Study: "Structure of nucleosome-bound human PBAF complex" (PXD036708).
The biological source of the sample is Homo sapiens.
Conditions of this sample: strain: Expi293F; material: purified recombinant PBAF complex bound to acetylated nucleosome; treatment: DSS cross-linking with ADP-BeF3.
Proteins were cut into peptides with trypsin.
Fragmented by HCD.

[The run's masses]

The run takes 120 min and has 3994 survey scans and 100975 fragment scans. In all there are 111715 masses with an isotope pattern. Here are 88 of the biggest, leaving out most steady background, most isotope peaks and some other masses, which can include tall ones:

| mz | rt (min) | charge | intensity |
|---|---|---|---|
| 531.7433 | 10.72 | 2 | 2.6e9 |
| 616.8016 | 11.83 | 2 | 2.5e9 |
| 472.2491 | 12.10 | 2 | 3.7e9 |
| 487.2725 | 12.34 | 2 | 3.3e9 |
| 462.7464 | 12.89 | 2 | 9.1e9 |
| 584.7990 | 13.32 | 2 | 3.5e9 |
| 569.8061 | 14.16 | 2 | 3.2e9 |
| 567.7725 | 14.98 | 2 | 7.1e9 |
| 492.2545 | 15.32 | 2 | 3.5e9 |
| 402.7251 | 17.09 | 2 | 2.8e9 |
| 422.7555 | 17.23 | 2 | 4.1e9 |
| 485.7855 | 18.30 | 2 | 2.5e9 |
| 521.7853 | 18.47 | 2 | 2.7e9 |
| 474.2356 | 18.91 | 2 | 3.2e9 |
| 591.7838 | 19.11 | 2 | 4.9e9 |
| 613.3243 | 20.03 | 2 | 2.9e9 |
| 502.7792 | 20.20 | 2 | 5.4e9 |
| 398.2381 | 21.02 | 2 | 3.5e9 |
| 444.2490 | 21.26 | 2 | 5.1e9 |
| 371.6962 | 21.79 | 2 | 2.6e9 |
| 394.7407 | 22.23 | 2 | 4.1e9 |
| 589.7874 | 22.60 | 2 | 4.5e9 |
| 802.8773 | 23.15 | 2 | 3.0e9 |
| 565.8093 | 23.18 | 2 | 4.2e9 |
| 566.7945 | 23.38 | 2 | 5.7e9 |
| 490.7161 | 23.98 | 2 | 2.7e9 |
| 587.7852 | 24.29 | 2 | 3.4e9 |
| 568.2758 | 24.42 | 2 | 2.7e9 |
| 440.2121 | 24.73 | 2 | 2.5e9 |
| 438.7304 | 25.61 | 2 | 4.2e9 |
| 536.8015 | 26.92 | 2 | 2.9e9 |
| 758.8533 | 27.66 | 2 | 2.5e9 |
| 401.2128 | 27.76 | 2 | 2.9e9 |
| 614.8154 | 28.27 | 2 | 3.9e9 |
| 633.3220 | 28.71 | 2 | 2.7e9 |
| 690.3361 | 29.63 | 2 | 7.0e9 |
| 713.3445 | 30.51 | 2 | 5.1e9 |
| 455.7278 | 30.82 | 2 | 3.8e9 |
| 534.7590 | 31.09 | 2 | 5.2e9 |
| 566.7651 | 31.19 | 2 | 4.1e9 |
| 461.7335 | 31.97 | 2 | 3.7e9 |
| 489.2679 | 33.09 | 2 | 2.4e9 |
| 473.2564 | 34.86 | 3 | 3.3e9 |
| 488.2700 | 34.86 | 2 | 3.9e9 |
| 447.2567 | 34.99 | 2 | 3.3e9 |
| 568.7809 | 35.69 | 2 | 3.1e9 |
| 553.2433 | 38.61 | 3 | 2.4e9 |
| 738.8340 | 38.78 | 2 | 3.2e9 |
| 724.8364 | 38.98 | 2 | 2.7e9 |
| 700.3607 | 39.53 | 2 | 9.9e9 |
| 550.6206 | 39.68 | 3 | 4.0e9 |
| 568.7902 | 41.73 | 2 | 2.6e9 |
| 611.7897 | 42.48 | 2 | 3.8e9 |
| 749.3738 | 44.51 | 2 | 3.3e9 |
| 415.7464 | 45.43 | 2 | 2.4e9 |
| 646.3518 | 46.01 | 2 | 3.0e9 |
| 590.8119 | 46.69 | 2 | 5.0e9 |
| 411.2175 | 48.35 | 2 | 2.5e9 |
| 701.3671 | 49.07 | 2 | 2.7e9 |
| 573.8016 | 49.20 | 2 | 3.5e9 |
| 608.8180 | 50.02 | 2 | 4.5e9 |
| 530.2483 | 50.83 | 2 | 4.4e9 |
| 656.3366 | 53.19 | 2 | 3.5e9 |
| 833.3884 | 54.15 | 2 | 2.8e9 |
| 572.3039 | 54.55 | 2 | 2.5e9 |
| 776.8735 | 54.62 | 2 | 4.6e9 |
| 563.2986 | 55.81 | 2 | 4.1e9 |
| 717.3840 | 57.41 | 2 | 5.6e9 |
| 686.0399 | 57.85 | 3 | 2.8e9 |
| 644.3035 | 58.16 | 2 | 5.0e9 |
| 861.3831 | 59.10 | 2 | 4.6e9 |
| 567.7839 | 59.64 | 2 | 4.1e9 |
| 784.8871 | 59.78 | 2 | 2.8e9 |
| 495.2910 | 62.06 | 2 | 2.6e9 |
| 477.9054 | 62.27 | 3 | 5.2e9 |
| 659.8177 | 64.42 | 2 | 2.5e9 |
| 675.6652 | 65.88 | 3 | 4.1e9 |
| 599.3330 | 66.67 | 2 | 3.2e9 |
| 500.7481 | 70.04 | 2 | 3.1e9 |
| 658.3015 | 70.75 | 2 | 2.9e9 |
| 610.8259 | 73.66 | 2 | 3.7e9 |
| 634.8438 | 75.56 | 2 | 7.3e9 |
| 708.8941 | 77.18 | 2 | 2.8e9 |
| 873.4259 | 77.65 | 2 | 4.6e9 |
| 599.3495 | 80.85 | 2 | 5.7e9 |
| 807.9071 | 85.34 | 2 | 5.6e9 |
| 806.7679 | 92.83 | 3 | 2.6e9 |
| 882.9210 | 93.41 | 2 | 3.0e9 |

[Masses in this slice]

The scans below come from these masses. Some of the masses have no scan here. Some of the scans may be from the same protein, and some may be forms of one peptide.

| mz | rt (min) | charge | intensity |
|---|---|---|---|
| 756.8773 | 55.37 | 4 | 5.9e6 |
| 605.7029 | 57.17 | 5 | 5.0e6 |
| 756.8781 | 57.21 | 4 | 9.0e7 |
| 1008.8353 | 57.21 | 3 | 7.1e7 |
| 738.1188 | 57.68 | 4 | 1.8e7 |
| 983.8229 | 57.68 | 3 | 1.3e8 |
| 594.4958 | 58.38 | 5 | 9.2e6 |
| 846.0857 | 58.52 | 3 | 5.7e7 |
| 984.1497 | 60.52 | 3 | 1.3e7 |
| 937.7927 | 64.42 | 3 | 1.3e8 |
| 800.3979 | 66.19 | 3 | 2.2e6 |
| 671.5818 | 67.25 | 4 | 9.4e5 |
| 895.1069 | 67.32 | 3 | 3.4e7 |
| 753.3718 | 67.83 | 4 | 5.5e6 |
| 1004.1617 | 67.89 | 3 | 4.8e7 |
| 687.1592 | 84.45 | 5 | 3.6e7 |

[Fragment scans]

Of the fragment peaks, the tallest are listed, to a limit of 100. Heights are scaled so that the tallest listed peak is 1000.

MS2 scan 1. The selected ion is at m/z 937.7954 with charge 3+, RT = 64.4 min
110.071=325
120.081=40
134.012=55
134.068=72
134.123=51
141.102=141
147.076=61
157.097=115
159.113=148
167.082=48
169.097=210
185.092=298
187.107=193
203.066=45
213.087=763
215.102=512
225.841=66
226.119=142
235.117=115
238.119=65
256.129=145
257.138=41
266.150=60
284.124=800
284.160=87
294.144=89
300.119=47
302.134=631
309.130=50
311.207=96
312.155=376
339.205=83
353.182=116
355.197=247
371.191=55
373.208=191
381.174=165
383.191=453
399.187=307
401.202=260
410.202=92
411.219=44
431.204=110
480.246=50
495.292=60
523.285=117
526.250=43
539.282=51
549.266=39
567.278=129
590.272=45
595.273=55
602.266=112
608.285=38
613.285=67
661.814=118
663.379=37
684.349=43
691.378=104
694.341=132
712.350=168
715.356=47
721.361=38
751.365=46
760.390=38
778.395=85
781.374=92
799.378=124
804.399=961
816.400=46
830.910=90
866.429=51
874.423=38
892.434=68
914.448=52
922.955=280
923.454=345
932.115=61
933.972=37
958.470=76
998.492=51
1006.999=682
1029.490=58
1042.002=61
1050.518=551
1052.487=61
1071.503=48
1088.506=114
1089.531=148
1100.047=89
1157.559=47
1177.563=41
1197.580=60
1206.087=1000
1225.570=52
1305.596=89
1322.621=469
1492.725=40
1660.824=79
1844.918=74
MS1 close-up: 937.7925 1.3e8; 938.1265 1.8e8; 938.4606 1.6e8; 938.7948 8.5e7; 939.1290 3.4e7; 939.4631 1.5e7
Assignments: 147.076 is y_1; 294.144 is y_2; 431.204 is y_3; 602.266 is y_5; 715.356 is y_6; 816.400 is y_7; 1088.506 is y_10; 1225.570 is y_11; 1322.621 is y_12; 661.814 is y_12^2; 1492.725 is y_14; 1660.824 is y_16; 830.910 is y_16^2; 874.423 is y_17^2; 1844.918 is y_18; 922.955 is y_18^2; 958.470 is y_19^2; 1006.999 is y_20^2; 1050.518 is y_21^2; 1100.047 is y_22^2; 1157.559 is y_23^2; 1206.087 is y_24^2; 866.429 is y_26^3; 215.102 is b_2; 302.134 is b_3; 401.202 is b_4; 613.285 is b_6; 712.350 is b_7; 799.378 is b_8; 998.492 is b_21^2; 1305.596 is y_12-NH3; 914.448 is y_18-NH3^2; 1042.002 is y_21-NH3^2; 1197.580 is y_24-NH3^2; 284.124 is b_3-H2O; 383.191 is b_4-H2O; 480.246 is b_5-H2O; 595.273 is b_6-H2O; 694.341 is b_7-H2O; 781.374 is b_8-H2O; 187.107 is a_2; 373.208 is a_4; 932.115 is prec-NH3^3; 141.102 is internal-PA-CO; 157.097 is internal-SP-CO; 167.082 is internal-SP-H2O; 169.097 is internal-PA; 185.092 is internal-SP; 203.066 is internal-DS; 213.087 is internal-PD; 226.119 is internal-PAG; 235.117 is internal-PH; 238.119 is internal-SPA-H2O; 256.129 is internal-SPA; 266.150 is internal-PAP; 284.160 is internal-SVP; 309.130 is internal-GNH; 312.155 is internal-VPD; 339.205 is internal-PAGI; 353.182 is internal-SPAP; 355.197 is internal-VSPA; 399.187 is internal-DSVP; 410.202 is internal-PSPAG; 523.285 is internal-PSPAGI; 567.278 is internal-PDVSPA; 110.071 is imm H; 120.081 is imm F; 923.454 is y_18^2 13C
First choice: VDSVPDVSPAPSPAGIPHGSQTIGNHFQ
Confidence: secure
Source protein: AT-rich interactive domain-containing protein 2 (ARID2, Q68CP9)

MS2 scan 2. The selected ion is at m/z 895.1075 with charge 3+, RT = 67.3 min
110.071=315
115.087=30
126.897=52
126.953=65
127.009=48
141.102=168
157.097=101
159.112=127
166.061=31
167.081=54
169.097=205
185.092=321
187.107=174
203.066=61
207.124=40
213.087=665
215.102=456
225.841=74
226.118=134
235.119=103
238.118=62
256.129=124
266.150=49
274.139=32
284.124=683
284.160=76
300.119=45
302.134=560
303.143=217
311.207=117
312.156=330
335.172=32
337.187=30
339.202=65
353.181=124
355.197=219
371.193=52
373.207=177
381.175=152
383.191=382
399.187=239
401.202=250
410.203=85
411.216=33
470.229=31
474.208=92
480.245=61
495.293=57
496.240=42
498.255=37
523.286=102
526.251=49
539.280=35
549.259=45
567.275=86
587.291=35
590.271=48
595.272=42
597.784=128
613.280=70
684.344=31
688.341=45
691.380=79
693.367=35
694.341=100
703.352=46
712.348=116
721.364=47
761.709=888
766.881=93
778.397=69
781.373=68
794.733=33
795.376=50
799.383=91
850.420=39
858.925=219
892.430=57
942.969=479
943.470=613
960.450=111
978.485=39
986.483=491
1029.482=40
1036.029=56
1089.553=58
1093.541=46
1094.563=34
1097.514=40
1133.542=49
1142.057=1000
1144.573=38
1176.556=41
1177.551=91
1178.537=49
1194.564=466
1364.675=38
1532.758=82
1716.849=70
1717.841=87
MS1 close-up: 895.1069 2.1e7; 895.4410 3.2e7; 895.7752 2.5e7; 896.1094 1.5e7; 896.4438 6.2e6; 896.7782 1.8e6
Against scan 1, the neutral mass is about 128.06 Da lighter. The peaks in common include that scan's b_2, b_3, b_4, b_6, b_7 and b_8. Shifted by that mass: scan 1's y_3 to 303.143 (y_2 here), y_5 to 474.208 (y_4 here), y_6 to 587.291 (y_5 here), y_7 to 688.341 (y_6 here), y_10 to 960.450 (y_9 here).
Assignments: 303.143 is y_2; 474.208 is y_4; 587.291 is y_5; 688.341 is y_6; 960.450 is y_9; 1097.514 is y_10; 549.259 is y_10^2; 1194.564 is y_11; 597.784 is y_11^2; 1364.675 is y_13; 1532.758 is y_15; 766.881 is y_15^2; 1716.849 is y_17; 858.925 is y_17^2; 942.969 is y_19^2; 986.483 is y_20^2; 1036.029 is y_21^2; 1093.541 is y_22^2; 1142.057 is y_23^2; 794.733 is y_24^3; 215.102 is b_2; 302.134 is b_3; 401.202 is b_4; 498.255 is b_5; 613.280 is b_6; 712.348 is b_7; 799.383 is b_8; 1176.556 is y_11-H2O; 850.420 is y_17-NH3^2; 284.124 is b_3-H2O; 383.191 is b_4-H2O; 480.245 is b_5-H2O; 595.272 is b_6-H2O; 694.341 is b_7-H2O; 781.373 is b_8-H2O; 1133.542 is b_12-H2O; 187.107 is a_2; 274.139 is a_3; 373.207 is a_4; 141.102 is internal-PA-CO; 157.097 is internal-SP-CO; 167.081 is internal-SP-H2O; 169.097 is internal-PA; 185.092 is internal-SP; 203.066 is internal-DS; 207.124 is internal-PH-CO; 213.087 is internal-PD; 226.118 is internal-PAG; 235.119 is internal-PH; 238.118 is internal-SPA-H2O; 256.129 is internal-SPA; 266.150 is internal-PAP; 284.160 is internal-SVP; 312.156 is internal-VPD; 339.202 is internal-PAGI; 353.181 is internal-SPAP; 355.197 is internal-VSPA; 399.187 is internal-DSVP; 410.203 is internal-PSPAG; 496.240 is internal-PDVSP; 523.286 is internal-PSPAGI; 567.275 is internal-PDVSPA; 110.071 is imm H; 943.470 is y_19^2 13C; 1717.841 is y_17 13C
First choice: VDSVPDVSPAPSPAGIPHGSQTIGNHF
Confidence: secure
Source protein: AT-rich interactive domain-containing protein 2 (ARID2, Q68CP9)

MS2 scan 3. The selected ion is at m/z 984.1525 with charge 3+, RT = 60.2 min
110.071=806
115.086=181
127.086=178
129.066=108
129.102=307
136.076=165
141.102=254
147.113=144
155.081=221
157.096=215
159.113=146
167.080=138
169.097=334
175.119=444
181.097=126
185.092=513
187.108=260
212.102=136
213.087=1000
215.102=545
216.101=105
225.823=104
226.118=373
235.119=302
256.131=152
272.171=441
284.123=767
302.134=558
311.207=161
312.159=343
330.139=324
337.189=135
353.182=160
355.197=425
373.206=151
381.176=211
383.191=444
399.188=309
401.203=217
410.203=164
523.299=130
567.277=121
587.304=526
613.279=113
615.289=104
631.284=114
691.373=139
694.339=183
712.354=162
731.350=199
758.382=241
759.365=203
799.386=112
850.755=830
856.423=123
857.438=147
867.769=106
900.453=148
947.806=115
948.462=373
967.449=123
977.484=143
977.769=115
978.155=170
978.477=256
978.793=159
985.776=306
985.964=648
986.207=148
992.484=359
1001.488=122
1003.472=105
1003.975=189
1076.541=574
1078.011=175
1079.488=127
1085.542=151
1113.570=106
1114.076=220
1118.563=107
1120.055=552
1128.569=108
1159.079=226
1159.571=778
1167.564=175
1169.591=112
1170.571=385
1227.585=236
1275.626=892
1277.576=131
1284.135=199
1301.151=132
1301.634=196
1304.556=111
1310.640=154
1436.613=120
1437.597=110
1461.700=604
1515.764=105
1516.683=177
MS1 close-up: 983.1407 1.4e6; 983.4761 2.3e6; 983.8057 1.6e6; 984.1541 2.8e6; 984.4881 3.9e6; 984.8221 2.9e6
Against scan 1, this peptide measures about 139.07 Da heavier. The peaks in common include scan 1's b_2, b_3, b_4, b_6, b_7 and b_8. Moved by the same mass, divided by the ion's charge: scan 1's y_10 to 1227.585 (y_11 here), y_12 to 1461.700 (y_13 here), y_12^2 to 731.350 (y_13^2 here), y_16^2 to 900.453 (y_17^2 here), y_18^2 to 992.484 (y_19^2 here).
Assignments: 175.119 is y_1; 587.304 is y_4; 758.382 is y_6; 1170.571 is y_10; 1227.585 is y_11; 1461.700 is y_13; 731.350 is y_13^2; 900.453 is y_17^2; 992.484 is y_19^2; 1076.541 is y_21^2; 1120.055 is y_22^2; 1169.591 is y_23^2; 1275.626 is y_25^2; 215.102 is b_2; 302.134 is b_3; 401.203 is b_4; 613.279 is b_6; 712.354 is b_7; 799.386 is b_8; 284.123 is b_3-H2O; 383.191 is b_4-H2O; 694.339 is b_7-H2O; 1301.634 is b_14-H2O; 187.108 is a_2; 373.206 is a_4; 978.155 is prec-H2O^3; 978.477 is prec-NH3^3; 226.118 is internal-PAG; 256.131 is internal-SPA; 353.182 is internal-SPAP; 355.197 is internal-VSPA; 399.188 is internal-DSVP; 410.203 is internal-PSPAG; 567.277 is internal-PDVSPA; 110.071 is imm H
First choice: VDSVPDVSPAPSPAGIPHGSQ[-17.0265]TIGNHFQR
Confidence: uncertain
Next best: VDSVPDVSPAPSPAGIPHGSQTIGN[-17.0265]HFQR - outside chance
The site of the modification is ambiguous.
Source protein: AT-rich interactive domain-containing protein 2 (ARID2, Q68CP9), if the peptide is right

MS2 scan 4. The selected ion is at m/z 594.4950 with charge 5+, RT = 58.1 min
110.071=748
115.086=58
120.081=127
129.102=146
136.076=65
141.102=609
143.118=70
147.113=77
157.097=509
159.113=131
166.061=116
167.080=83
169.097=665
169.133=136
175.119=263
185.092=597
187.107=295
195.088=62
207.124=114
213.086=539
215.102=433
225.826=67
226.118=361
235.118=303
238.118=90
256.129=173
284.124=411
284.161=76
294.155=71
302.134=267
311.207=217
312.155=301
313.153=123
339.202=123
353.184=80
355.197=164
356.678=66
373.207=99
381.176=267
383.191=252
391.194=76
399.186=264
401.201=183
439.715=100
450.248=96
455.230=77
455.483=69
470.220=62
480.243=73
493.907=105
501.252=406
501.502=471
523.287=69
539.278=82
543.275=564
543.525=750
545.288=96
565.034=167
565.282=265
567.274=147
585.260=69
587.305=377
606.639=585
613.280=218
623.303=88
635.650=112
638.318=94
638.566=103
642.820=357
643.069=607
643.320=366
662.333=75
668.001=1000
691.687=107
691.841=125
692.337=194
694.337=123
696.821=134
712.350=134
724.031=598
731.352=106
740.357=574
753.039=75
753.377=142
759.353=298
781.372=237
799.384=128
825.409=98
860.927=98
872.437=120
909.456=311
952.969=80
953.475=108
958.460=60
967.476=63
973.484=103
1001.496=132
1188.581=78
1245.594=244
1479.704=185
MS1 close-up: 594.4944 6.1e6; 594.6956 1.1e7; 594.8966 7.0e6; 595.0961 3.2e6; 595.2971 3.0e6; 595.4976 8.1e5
Compared with scan 1, the neutral mass is about 157.07 Da heavier. The peaks in common include that scan's b_2, b_3, b_4, b_6, b_7 and b_8. Shifted by that mass: that scan's y_5 to 759.353 (y_6 here), y_6 to 872.437 (y_7 here), y_7 to 973.484 (y_8 here), y_10 to 1245.594 (y_11 here), y_12 to 1479.704 (y_13 here).
Assignments: 175.119 is y_1; 450.248 is y_3; 587.305 is y_4; 294.155 is y_4^2; 759.353 is y_6; 872.437 is y_7; 973.484 is y_8; 1188.581 is y_10; 1245.594 is y_11; 623.303 is y_11^2; 1479.704 is y_13; 740.357 is y_13^2; 493.907 is y_13^3; 825.409 is y_15^2; 860.927 is y_16^2; 909.456 is y_17^2; 606.639 is y_17^3; 952.969 is y_18^2; 635.650 is y_18^3; 1001.496 is y_19^2; 668.001 is y_19^3; 724.031 is y_21^3; 753.039 is y_22^3; 215.102 is b_2; 302.134 is b_3; 401.201 is b_4; 613.280 is b_6; 712.350 is b_7; 799.384 is b_8; 967.476 is b_10; 731.352 is y_13-H2O^2; 284.124 is b_3-H2O; 383.191 is b_4-H2O; 480.243 is b_5-H2O; 694.337 is b_7-H2O; 781.372 is b_8-H2O; 187.107 is a_2; 373.207 is a_4; 141.102 is internal-PA-CO; 157.097 is internal-SP-CO; 167.080 is internal-SP-H2O; 169.097 is internal-PA; 185.092 is internal-SP; 195.088 is internal-HG; 207.124 is internal-PH-CO; 213.086 is internal-PD; 226.118 is internal-PAG; 235.118 is internal-PH; 238.118 is internal-SPA-H2O; 256.129 is internal-SPA; 284.161 is internal-SVP; 312.155 is internal-VPD; 313.153 is internal-SPAG; 339.202 is internal-PAGI; 353.184 is internal-SPAP; 355.197 is internal-VSPA; 399.186 is internal-DSVP; 523.287 is internal-PSPAGI; 567.274 is internal-PDVSPA; 110.071 is imm H; 120.081 is imm F; 753.377 is y_22^3 13C; 953.475 is y_18^2 13C
First choice: VDSVPDVSPAPSPAGIPHGSQTIGN[+0.9840]HFQR
Confidence: secure
Source protein: AT-rich interactive domain-containing protein 2 (ARID2, Q68CP9)

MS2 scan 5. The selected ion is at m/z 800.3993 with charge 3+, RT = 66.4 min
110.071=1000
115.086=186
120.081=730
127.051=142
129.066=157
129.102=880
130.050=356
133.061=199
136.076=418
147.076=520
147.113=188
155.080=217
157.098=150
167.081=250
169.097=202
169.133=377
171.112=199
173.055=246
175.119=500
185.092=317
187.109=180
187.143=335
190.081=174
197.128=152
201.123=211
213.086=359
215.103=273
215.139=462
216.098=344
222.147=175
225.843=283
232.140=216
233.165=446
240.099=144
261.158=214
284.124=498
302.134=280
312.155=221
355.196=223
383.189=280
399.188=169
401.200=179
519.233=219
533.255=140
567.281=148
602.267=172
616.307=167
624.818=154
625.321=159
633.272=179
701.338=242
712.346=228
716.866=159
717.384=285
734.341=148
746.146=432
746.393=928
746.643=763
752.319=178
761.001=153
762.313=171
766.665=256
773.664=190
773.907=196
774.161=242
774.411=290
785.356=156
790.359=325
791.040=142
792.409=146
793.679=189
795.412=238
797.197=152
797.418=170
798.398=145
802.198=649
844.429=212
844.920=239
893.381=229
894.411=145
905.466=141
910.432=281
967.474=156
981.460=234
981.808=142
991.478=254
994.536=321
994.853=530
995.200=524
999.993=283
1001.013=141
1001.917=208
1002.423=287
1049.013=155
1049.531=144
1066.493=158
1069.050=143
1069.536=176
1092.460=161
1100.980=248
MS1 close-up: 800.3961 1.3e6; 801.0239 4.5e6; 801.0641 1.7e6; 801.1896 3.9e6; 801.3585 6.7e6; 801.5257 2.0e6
Relative to scan 2, the neutral mass is about 284.12 Da lighter. Shared peaks include that scan's b_2, b_3, b_4 and b_7. Moved by the same mass, divided by the ion's charge: that scan's y_4 to 190.081 (y_2 here), y_11 to 910.432 (y_9 here), y_15^2 to 624.818 (y_13^2 here), y_17^2 to 716.866 (y_15^2 here), y_20^2 to 844.429 (y_18^2 here).
Assignments: 133.061 is y_1; 190.081 is y_2; 910.432 is y_9; 624.818 is y_13^2; 716.866 is y_15^2; 844.429 is y_18^2; 999.993 is y_21^2; 1049.531 is y_22^2; 215.103 is b_2; 302.134 is b_3; 401.200 is b_4; 712.346 is b_7; 967.474 is b_10; 1049.013 is b_22^2; 173.055 is y_2-NH3; 602.267 is y_6-NH3; 567.281 is y_12-H2O^2; 616.307 is y_13-NH3^2; 991.478 is y_21-NH3^2; 284.124 is b_3-H2O; 383.189 is b_4-H2O; 187.109 is a_2; 312.155 is internal-VPD; 355.196 is internal-VSPA; 399.188 is internal-DSVP; 110.071 is imm H; 625.321 is y_13^2 13C
First choice: VDSVPDVSPAPSPAGIPHGSQTIGN
Confidence: probable
Source protein: AT-rich interactive domain-containing protein 2 (ARID2, Q68CP9)

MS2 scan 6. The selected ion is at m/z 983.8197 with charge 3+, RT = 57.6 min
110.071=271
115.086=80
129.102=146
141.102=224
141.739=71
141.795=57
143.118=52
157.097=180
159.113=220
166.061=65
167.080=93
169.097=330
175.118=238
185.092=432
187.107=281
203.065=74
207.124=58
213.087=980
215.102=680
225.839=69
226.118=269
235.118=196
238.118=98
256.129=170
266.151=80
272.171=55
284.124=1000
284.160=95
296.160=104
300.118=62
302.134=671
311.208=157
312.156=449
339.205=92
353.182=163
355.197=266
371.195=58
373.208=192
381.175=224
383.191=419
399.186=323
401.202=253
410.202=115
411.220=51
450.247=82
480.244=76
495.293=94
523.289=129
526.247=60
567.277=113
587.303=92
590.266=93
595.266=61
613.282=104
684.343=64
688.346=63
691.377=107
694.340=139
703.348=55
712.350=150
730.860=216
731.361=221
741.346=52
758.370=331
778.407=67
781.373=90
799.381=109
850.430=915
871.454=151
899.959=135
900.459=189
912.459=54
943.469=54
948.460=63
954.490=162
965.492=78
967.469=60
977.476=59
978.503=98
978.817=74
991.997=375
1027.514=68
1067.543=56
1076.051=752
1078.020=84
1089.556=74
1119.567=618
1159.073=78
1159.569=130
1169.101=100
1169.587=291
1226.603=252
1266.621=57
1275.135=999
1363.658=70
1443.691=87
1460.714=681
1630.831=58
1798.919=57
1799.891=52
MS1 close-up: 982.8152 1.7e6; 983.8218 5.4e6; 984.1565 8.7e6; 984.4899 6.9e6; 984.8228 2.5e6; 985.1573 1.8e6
Compared with scan 4, this peptide measures about 19.00 Da lighter. The peaks in common include scan 4's b_4, b_6, b_7, b_8, b_10, y_1, y_3 and y_4. Shifted by that mass, divided by the ion's charge: scan 4's y_8 to 954.490, y_10 to 1169.587, y_11 to 1226.603, y_13 to 1460.714, y_13^2 to 730.860.
Assignments: 175.118 is y_1; 450.247 is y_3; 587.303 is y_4; 758.370 is y_6; 871.454 is y_7; 954.490 is y_8; 1169.587 is y_10; 1226.603 is y_11; 1363.658 is y_12; 1460.714 is y_13; 730.860 is y_13^2; 1630.831 is y_15; 1798.919 is y_17; 899.959 is y_17^2; 943.469 is y_18^2; 991.997 is y_19^2; 1027.514 is y_20^2; 1076.051 is y_21^2; 1119.567 is y_22^2; 1169.101 is y_23^2; 1275.135 is y_25^2; 912.459 is y_27^3; 215.102 is b_2; 302.134 is b_3; 401.202 is b_4; 613.282 is b_6; 712.350 is b_7; 799.381 is b_8; 967.469 is b_10; 741.346 is y_6-NH3; 1443.691 is y_13-NH3; 778.407 is y_14-H2O^2; 1067.543 is y_21-NH3^2; 1266.621 is y_25-NH3^2; 284.124 is b_3-H2O; 383.191 is b_4-H2O; 480.244 is b_5-H2O; 595.266 is b_6-H2O; 694.340 is b_7-H2O; 781.373 is b_8-H2O; 187.107 is a_2; 373.208 is a_4; 141.102 is internal-PA-CO; 157.097 is internal-SP-CO; 167.080 is internal-SP-H2O; 169.097 is internal-PA; 185.092 is internal-SP; 203.065 is internal-DS; 207.124 is internal-PH-CO; 213.087 is internal-PD; 226.118 is internal-PAG; 235.118 is internal-PH; 238.118 is internal-SPA-H2O; 256.129 is internal-SPA; 266.151 is internal-PAP; 284.160 is internal-SVP; 312.156 is internal-VPD; 339.205 is internal-PAGI; 353.182 is internal-SPAP; 355.197 is internal-VSPA; 399.186 is internal-DSVP; 410.202 is internal-PSPAG; 411.220 is internal-VPDV; 523.289 is internal-PSPAGI; 567.277 is internal-PDVSPA; 590.266 is internal-PHGSQT[-18.0106]; 110.071 is imm H; 731.361 is y_13^2 13C; 900.459 is y_17^2 13C
First choice: VDSVPDVSPAPSPAGIPHGSQT[-18.0106]IGNHFQR
Confidence: probable
Source protein: AT-rich interactive domain-containing protein 2 (ARID2, Q68CP9)

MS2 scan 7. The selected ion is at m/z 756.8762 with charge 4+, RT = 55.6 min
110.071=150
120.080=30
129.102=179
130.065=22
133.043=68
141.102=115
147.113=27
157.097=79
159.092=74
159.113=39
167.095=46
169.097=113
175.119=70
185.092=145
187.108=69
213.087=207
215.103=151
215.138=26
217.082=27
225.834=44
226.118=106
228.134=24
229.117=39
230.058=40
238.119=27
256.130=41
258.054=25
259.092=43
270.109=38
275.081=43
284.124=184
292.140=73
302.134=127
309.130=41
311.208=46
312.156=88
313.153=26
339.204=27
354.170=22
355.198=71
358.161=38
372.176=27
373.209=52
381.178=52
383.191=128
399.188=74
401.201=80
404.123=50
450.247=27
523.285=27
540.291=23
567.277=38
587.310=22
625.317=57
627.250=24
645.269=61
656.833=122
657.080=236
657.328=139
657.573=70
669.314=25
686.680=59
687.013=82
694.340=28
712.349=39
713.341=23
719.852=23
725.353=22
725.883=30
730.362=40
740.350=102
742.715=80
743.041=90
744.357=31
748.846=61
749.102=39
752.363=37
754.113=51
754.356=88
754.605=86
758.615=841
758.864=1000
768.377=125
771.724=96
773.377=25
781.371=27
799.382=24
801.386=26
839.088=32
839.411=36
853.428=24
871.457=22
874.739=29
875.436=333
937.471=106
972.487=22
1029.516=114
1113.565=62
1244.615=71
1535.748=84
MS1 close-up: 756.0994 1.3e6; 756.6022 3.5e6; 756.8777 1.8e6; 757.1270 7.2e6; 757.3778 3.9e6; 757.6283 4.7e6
Compared with scan 4, this peptide measures about 56.04 Da heavier. Recurring here: scan 4's b_2, b_3, b_4, b_7, b_8, y_1, y_3 and y_4. Shifted by that mass, divided by the ion's charge: scan 4's y_10 to 1244.615 (y_11 here), y_13 to 1535.748, y_13^2 to 768.377, y_15^2 to 853.428, y_17^2 to 937.471.
Assignments: 175.119 is y_1; 450.247 is y_3; 587.310 is y_4; 871.457 is y_7; 972.487 is y_8; 1244.615 is y_11; 719.852 is y_12^2; 1535.748 is y_13; 768.377 is y_13^2; 853.428 is y_15^2; 937.471 is y_17^2; 625.317 is y_17^3; 1029.516 is y_19^2; 686.680 is y_19^3; 1113.565 is y_21^2; 742.715 is y_21^3; 771.724 is y_22^3; 875.436 is y_25^3; 215.103 is b_2; 302.134 is b_3; 401.201 is b_4; 712.349 is b_7; 799.382 is b_8; 284.124 is b_3-H2O; 383.191 is b_4-H2O; 694.340 is b_7-H2O; 781.371 is b_8-H2O; 187.108 is a_2; 373.209 is a_4; 226.118 is internal-PAG; 238.119 is internal-SPA-H2O; 256.130 is internal-SPA; 309.130 is internal-GNH; 312.156 is internal-VPD; 313.153 is internal-SPAG; 339.204 is internal-PAGI; 355.198 is internal-VSPA; 399.188 is internal-DSVP; 523.285 is internal-PSPAGI; 567.277 is internal-PDVSPA; 110.071 is imm H; 120.080 is imm F; 687.013 is y_19^3 13C
First choice: VDSVPDVSPAPSPAGIPH[+57.0215]GSQTIGNHFQR
Confidence: favoured
Source protein: AT-rich interactive domain-containing protein 2 (ARID2, Q68CP9), if the peptide is right

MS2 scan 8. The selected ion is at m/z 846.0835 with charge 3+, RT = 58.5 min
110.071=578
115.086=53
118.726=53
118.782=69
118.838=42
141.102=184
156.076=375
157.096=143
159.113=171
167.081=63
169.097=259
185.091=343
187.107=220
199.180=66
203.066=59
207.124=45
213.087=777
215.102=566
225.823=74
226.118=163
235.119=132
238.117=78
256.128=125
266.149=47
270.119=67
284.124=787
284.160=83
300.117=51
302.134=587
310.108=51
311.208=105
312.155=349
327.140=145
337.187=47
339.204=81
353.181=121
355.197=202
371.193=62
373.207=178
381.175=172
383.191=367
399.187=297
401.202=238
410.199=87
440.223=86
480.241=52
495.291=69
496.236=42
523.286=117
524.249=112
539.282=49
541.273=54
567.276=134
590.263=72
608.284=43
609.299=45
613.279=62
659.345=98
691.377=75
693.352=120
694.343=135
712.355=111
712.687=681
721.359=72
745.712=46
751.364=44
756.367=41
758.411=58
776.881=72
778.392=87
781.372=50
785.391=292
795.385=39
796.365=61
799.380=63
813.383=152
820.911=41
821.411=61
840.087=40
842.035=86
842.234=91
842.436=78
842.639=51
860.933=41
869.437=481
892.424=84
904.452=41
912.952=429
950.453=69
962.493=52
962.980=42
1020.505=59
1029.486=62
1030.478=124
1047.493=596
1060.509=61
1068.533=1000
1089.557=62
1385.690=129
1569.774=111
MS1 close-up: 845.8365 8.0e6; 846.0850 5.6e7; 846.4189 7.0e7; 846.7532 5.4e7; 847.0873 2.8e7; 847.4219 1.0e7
Relative to scan 5, this peptide measures about 137.05 Da heavier. The peaks in common include scan 5's b_2, b_3, b_4 and b_7. Moved by the same mass, divided by the ion's charge: scan 5's y_1 to 270.119 (y_2 here), y_2 to 327.140 (y_3 here), y_9 to 1047.493 (y_10 here), y_13^2 to 693.352 (y_14^2 here), y_15^2 to 785.391 (y_16^2 here).
Assignments: 156.076 is y_1; 270.119 is y_2; 327.140 is y_3; 440.223 is y_4; 541.273 is y_5; 756.367 is y_7; 813.383 is y_8; 950.453 is y_9; 1047.493 is y_10; 524.249 is y_10^2; 609.299 is y_12^2; 1385.690 is y_14; 693.352 is y_14^2; 1569.774 is y_16; 785.391 is y_16^2; 820.911 is y_17^2; 869.437 is y_18^2; 912.952 is y_19^2; 962.493 is y_20^2; 1068.533 is y_22^2; 745.712 is y_23^3; 215.102 is b_2; 302.134 is b_3; 401.202 is b_4; 613.279 is b_6; 712.355 is b_7; 799.380 is b_8; 796.365 is y_8-NH3; 1029.486 is y_10-H2O; 1030.478 is y_10-NH3; 776.881 is y_16-NH3^2; 860.933 is y_18-NH3^2; 284.124 is b_3-H2O; 383.191 is b_4-H2O; 480.241 is b_5-H2O; 694.343 is b_7-H2O; 781.372 is b_8-H2O; 187.107 is a_2; 373.207 is a_4; 840.087 is prec-H2O^3; 141.102 is internal-PA-CO; 157.096 is internal-SP-CO; 167.081 is internal-SP-H2O; 169.097 is internal-PA; 185.091 is internal-SP; 203.066 is internal-DS; 207.124 is internal-PH-CO; 213.087 is internal-PD; 226.118 is internal-PAG; 235.119 is internal-PH; 238.117 is internal-SPA-H2O; 256.128 is internal-SPA; 266.149 is internal-PAP; 284.160 is internal-SVP; 312.155 is internal-VPD; 339.204 is internal-PAGI; 353.181 is internal-SPAP; 355.197 is internal-VSPA; 399.187 is internal-DSVP; 496.236 is internal-PDVSP; 523.286 is internal-PSPAGI; 567.276 is internal-PDVSPA; 110.071 is imm H; 821.411 is y_17^2 13C
First choice: VDSVPDVSPAPSPAGIPHGSQTIGNH
Confidence: secure
Source protein: AT-rich interactive domain-containing protein 2 (ARID2, Q68CP9)

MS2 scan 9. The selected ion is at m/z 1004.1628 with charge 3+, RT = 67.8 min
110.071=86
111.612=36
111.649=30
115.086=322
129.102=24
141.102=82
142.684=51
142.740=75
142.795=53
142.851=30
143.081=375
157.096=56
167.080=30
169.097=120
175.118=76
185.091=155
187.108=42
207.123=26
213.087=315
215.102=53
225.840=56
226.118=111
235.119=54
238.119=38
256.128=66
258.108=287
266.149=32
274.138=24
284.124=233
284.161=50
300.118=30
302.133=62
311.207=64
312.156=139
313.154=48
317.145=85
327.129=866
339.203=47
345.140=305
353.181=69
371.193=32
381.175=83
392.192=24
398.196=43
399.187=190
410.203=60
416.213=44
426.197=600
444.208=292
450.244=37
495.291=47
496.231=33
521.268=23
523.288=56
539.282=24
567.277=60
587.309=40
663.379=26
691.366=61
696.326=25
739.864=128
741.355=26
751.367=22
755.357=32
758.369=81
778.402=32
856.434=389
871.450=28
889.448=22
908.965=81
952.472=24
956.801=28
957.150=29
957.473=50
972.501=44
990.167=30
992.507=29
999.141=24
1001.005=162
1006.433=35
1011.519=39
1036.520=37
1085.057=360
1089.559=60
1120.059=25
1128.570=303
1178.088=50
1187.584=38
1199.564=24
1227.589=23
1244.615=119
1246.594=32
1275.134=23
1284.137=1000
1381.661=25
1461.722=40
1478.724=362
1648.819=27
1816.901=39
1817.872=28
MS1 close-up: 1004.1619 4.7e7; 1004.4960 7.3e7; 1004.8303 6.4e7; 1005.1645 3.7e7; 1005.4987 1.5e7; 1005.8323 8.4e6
Compared with scan 4, this peptide measures about 42.03 Da heavier. Recurring here: that scan's y_1, y_3 and y_4.
Assignments: 175.118 is y_1; 450.244 is y_3; 587.309 is y_4; 758.369 is y_6; 871.450 is y_7; 972.501 is y_8; 1187.584 is y_10; 1244.615 is y_11; 1381.661 is y_12; 1478.724 is y_13; 739.864 is y_13^2; 1648.819 is y_15; 1816.901 is y_17; 908.965 is y_17^2; 952.472 is y_18^2; 1001.005 is y_19^2; 1036.520 is y_20^2; 1085.057 is y_21^2; 1128.570 is y_22^2; 1178.088 is y_23^2; 1284.137 is y_25^2; 889.448 is y_26^3; 956.801 is y_28^3; 143.081 is b_1; 258.108 is b_2; 345.140 is b_3; 444.208 is b_4; 755.357 is b_7; 1227.589 is y_11-NH3; 1120.059 is y_22-NH3^2; 1275.134 is y_25-H2O^2; 327.129 is b_3-H2O; 426.197 is b_4-H2O; 115.086 is a_1; 317.145 is a_3; 416.213 is a_4; 141.102 is internal-PA-CO; 157.096 is internal-SP-CO; 167.080 is internal-SP-H2O; 169.097 is internal-PA; 185.091 is internal-SP; 187.108 is internal-SV; 207.123 is internal-PH-CO; 213.087 is internal-PD; 215.102 is internal-DV; 226.118 is internal-PAG; 235.119 is internal-PH; 238.119 is internal-SPA-H2O; 256.128 is internal-SPA; 266.149 is internal-PAP; 284.124 is internal-DSV-H2O; 284.161 is internal-SVP; 302.133 is internal-DSV; 312.156 is internal-VPD; 339.203 is internal-PAGI; 353.181 is internal-SPAP; 399.187 is internal-DSVP; 410.203 is internal-PSPAG; 521.268 is internal-PAPSPA; 523.288 is internal-PSPAGI; 567.277 is internal-PDVSPA; 110.071 is imm H
First choice: [+43.0058]-VDSVPDVSPAPSPAGIPHGSQTIGNHFQR
Confidence: probable
Source protein: AT-rich interactive domain-containing protein 2 (ARID2, Q68CP9)

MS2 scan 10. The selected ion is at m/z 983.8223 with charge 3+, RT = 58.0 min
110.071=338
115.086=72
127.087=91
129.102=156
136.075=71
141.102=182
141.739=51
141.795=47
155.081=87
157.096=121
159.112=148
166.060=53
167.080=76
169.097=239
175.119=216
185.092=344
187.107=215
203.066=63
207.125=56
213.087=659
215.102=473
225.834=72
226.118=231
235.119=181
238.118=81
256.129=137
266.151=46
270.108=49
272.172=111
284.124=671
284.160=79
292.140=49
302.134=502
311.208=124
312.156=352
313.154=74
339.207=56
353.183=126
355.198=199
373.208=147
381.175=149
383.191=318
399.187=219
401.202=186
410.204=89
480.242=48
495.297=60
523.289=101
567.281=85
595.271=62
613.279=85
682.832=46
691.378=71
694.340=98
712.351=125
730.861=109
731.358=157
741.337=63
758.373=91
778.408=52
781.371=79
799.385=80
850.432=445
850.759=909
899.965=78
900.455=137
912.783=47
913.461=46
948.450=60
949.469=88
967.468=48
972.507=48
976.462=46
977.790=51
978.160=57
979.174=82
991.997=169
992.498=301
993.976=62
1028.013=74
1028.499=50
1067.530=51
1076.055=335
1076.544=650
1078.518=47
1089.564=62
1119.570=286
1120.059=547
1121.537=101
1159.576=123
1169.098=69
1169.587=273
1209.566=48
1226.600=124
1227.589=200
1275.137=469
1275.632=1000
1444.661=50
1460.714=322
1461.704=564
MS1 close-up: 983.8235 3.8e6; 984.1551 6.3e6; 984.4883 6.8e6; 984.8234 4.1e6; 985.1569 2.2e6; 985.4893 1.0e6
Same precursor as scan 6 and at about the same time. A modification may sit on another residue here, which would move the fragments between the two sites. The peaks in common include that scan's y_13, y_13^2, y_17^2, y_19^2, y_21^2, y_22^2, y_23^2 and y_25^2.
Assignments: 175.119 is y_1; 758.373 is y_6; 972.507 is y_8; 1169.587 is y_10; 1226.600 is y_11; 1460.714 is y_13; 730.861 is y_13^2; 899.965 is y_17^2; 991.997 is y_19^2; 1076.055 is y_21^2; 1119.570 is y_22^2; 1169.098 is y_23^2; 1275.137 is y_25^2; 215.102 is b_2; 302.134 is b_3; 401.202 is b_4; 613.279 is b_6; 712.351 is b_7; 799.385 is b_8; 967.468 is b_10; 741.337 is y_6-NH3; 1209.566 is y_11-NH3; 778.408 is y_14-H2O^2; 1067.530 is y_21-NH3^2; 284.124 is b_3-H2O; 383.191 is b_4-H2O; 480.242 is b_5-H2O; 595.271 is b_6-H2O; 694.340 is b_7-H2O; 781.371 is b_8-H2O; 949.469 is b_10-H2O; 187.107 is a_2; 373.208 is a_4; 978.160 is prec-NH3^3; 226.118 is internal-PAG; 238.118 is internal-SPA-H2O; 256.129 is internal-SPA; 266.151 is internal-PAP; 284.160 is internal-SVP; 292.140 is internal-PHG; 312.156 is internal-VPD; 353.183 is internal-SPAP; 355.198 is internal-VSPA; 399.187 is internal-DSVP; 410.204 is internal-PSPAG; 523.289 is internal-PSPAGI; 567.281 is internal-PDVSPA; 110.071 is imm H; 731.358 is y_13^2 13C; 992.498 is y_19^2 13C; 1275.632 is y_25^2 13C
First choice: VDSVPDVSPAPSPAGIPHGS[-18.0106]QTIGNHFQR
Confidence: favoured
Next best: VDSVPDVSPAPSPAGIPHGSQT[-18.0106]IGNHFQR - outside chance
The site of the modification is ambiguous.
Source protein: AT-rich interactive domain-containing protein 2 (ARID2, Q68CP9)

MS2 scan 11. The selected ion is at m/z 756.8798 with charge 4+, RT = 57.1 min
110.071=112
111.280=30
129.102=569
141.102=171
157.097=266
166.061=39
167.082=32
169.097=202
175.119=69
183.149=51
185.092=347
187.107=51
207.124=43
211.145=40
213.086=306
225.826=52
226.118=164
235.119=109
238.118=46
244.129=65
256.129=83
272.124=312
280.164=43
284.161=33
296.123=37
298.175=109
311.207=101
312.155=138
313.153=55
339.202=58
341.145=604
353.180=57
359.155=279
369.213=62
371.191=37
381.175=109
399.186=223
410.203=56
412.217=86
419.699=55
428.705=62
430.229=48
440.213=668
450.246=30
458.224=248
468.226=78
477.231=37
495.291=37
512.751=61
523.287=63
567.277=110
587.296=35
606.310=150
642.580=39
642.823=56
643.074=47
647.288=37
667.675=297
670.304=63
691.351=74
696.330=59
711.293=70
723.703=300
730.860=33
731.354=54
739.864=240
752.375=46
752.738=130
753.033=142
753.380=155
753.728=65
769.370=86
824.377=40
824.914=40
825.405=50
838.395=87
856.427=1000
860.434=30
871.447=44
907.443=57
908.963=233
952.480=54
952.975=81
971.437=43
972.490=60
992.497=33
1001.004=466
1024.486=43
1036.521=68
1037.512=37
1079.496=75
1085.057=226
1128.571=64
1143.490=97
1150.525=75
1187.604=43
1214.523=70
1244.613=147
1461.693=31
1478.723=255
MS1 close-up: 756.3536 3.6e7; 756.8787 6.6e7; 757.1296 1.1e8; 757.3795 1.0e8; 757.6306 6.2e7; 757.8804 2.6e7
Compared with scan 9, this peptide measures about 14.02 Da heavier. Shared peaks include that scan's y_13, y_13^2, y_17^2, y_18^2, y_19^2, y_20^2, y_21^2 and y_22^2. Moved by the same mass: that scan's b_2 to 272.124, b_3 to 359.155, b_4 to 458.224, b_7 to 769.370.
Assignments: 175.119 is y_1; 450.246 is y_3; 871.447 is y_7; 972.490 is y_8; 1244.613 is y_11; 1478.723 is y_13; 739.864 is y_13^2; 824.914 is y_15^2; 860.434 is y_16^2; 908.963 is y_17^2; 606.310 is y_17^3; 952.480 is y_18^2; 1001.004 is y_19^2; 667.675 is y_19^3; 1036.521 is y_20^2; 1085.057 is y_21^2; 723.703 is y_21^3; 1128.571 is y_22^2; 856.427 is y_25^3; 157.097 is b_1; 272.124 is b_2; 359.155 is b_3; 458.224 is b_4; 670.304 is b_6; 769.370 is b_7; 1024.486 is b_10; 1461.693 is y_13-NH3; 730.860 is y_13-H2O^2; 731.354 is y_13-NH3^2; 992.497 is y_19-NH3^2; 341.145 is b_3-H2O; 440.213 is b_4-H2O; 838.395 is b_8-H2O; 129.102 is a_1; 244.129 is a_2; 430.229 is a_4; 752.375 is prec-H2O^4; 141.102 is internal-PA-CO; 167.082 is internal-SP-H2O; 169.097 is internal-PA; 183.149 is internal-IP-CO; 185.092 is internal-SP; 187.107 is internal-SV; 207.124 is internal-PH-CO; 211.145 is internal-IP; 213.086 is internal-PD; 226.118 is internal-PAG; 235.119 is internal-PH; 238.118 is internal-SPA-H2O; 256.129 is internal-SPA; 284.161 is internal-SVP; 312.155 is internal-VPD; 339.202 is internal-PAGI; 353.180 is internal-SPAP; 399.186 is internal-DSVP; 410.203 is internal-PSPAG; 523.287 is internal-PSPAGI; 567.277 is internal-PDVSPA; 110.071 is imm H; 952.975 is y_18^2 13C
First choice: [+57.0215]-VDSVPDVSPAPSPAGIPHGSQTIGNHFQR
Confidence: probable
Source protein: AT-rich interactive domain-containing protein 2 (ARID2, Q68CP9)

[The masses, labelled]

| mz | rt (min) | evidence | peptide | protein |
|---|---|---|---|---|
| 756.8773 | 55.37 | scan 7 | VDSVPDVSPAPSPAGIPH[+57.0215]GSQTIGNHFQR (uncertain) | ARID2, if the peptide is right |
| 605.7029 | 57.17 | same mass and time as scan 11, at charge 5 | [+57.0215]-VDSVPDVSPAPSPAGIPHGSQTIGNHFQR | ARID2 |
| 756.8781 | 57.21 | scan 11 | [+57.0215]-VDSVPDVSPAPSPAGIPHGSQTIGNHFQR | ARID2 |
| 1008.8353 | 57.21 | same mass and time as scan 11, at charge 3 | [+57.0215]-VDSVPDVSPAPSPAGIPHGSQTIGNHFQR | ARID2 |
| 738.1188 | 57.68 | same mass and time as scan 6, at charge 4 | VDSVPDVSPAPSPAGIPHGSQT[-18.0106]IGNHFQR | ARID2 |
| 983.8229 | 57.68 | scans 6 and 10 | VDSVPDVSPAPSPAGIPHGSQT[-18.0106]IGNHFQR | ARID2 |
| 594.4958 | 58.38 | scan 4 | VDSVPDVSPAPSPAGIPHGSQTIGN[+0.9840]HFQR | ARID2 |
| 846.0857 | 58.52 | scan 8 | VDSVPDVSPAPSPAGIPHGSQTIGNH | ARID2 |
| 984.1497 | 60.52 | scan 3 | VDSVPDVSPAPSPAGIPHGSQ[-17.0265]TIGNHFQR (uncertain) | ARID2, if the peptide is right |
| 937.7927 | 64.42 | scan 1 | VDSVPDVSPAPSPAGIPHGSQTIGNHFQ | ARID2 |
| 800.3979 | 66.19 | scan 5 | VDSVPDVSPAPSPAGIPHGSQTIGN | ARID2 |
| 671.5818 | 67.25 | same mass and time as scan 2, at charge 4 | VDSVPDVSPAPSPAGIPHGSQTIGNHF | ARID2 |
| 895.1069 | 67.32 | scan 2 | VDSVPDVSPAPSPAGIPHGSQTIGNHF | ARID2 |
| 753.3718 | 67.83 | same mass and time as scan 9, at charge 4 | [+43.0058]-VDSVPDVSPAPSPAGIPHGSQTIGNHFQR | ARID2 |
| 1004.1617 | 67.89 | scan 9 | [+43.0058]-VDSVPDVSPAPSPAGIPHGSQTIGNHFQR | ARID2 |
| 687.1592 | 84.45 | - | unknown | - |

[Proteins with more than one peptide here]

- Scans 1, 2, 4, 5, 6, 8, 9, 10 and 11: 5 peptides of AT-rich interactive domain-containing protein 2 (ARID2, Q68CP9). These scans cover residues 624-652 of its 1835 residues. Scans 3 and 7 may belong here too.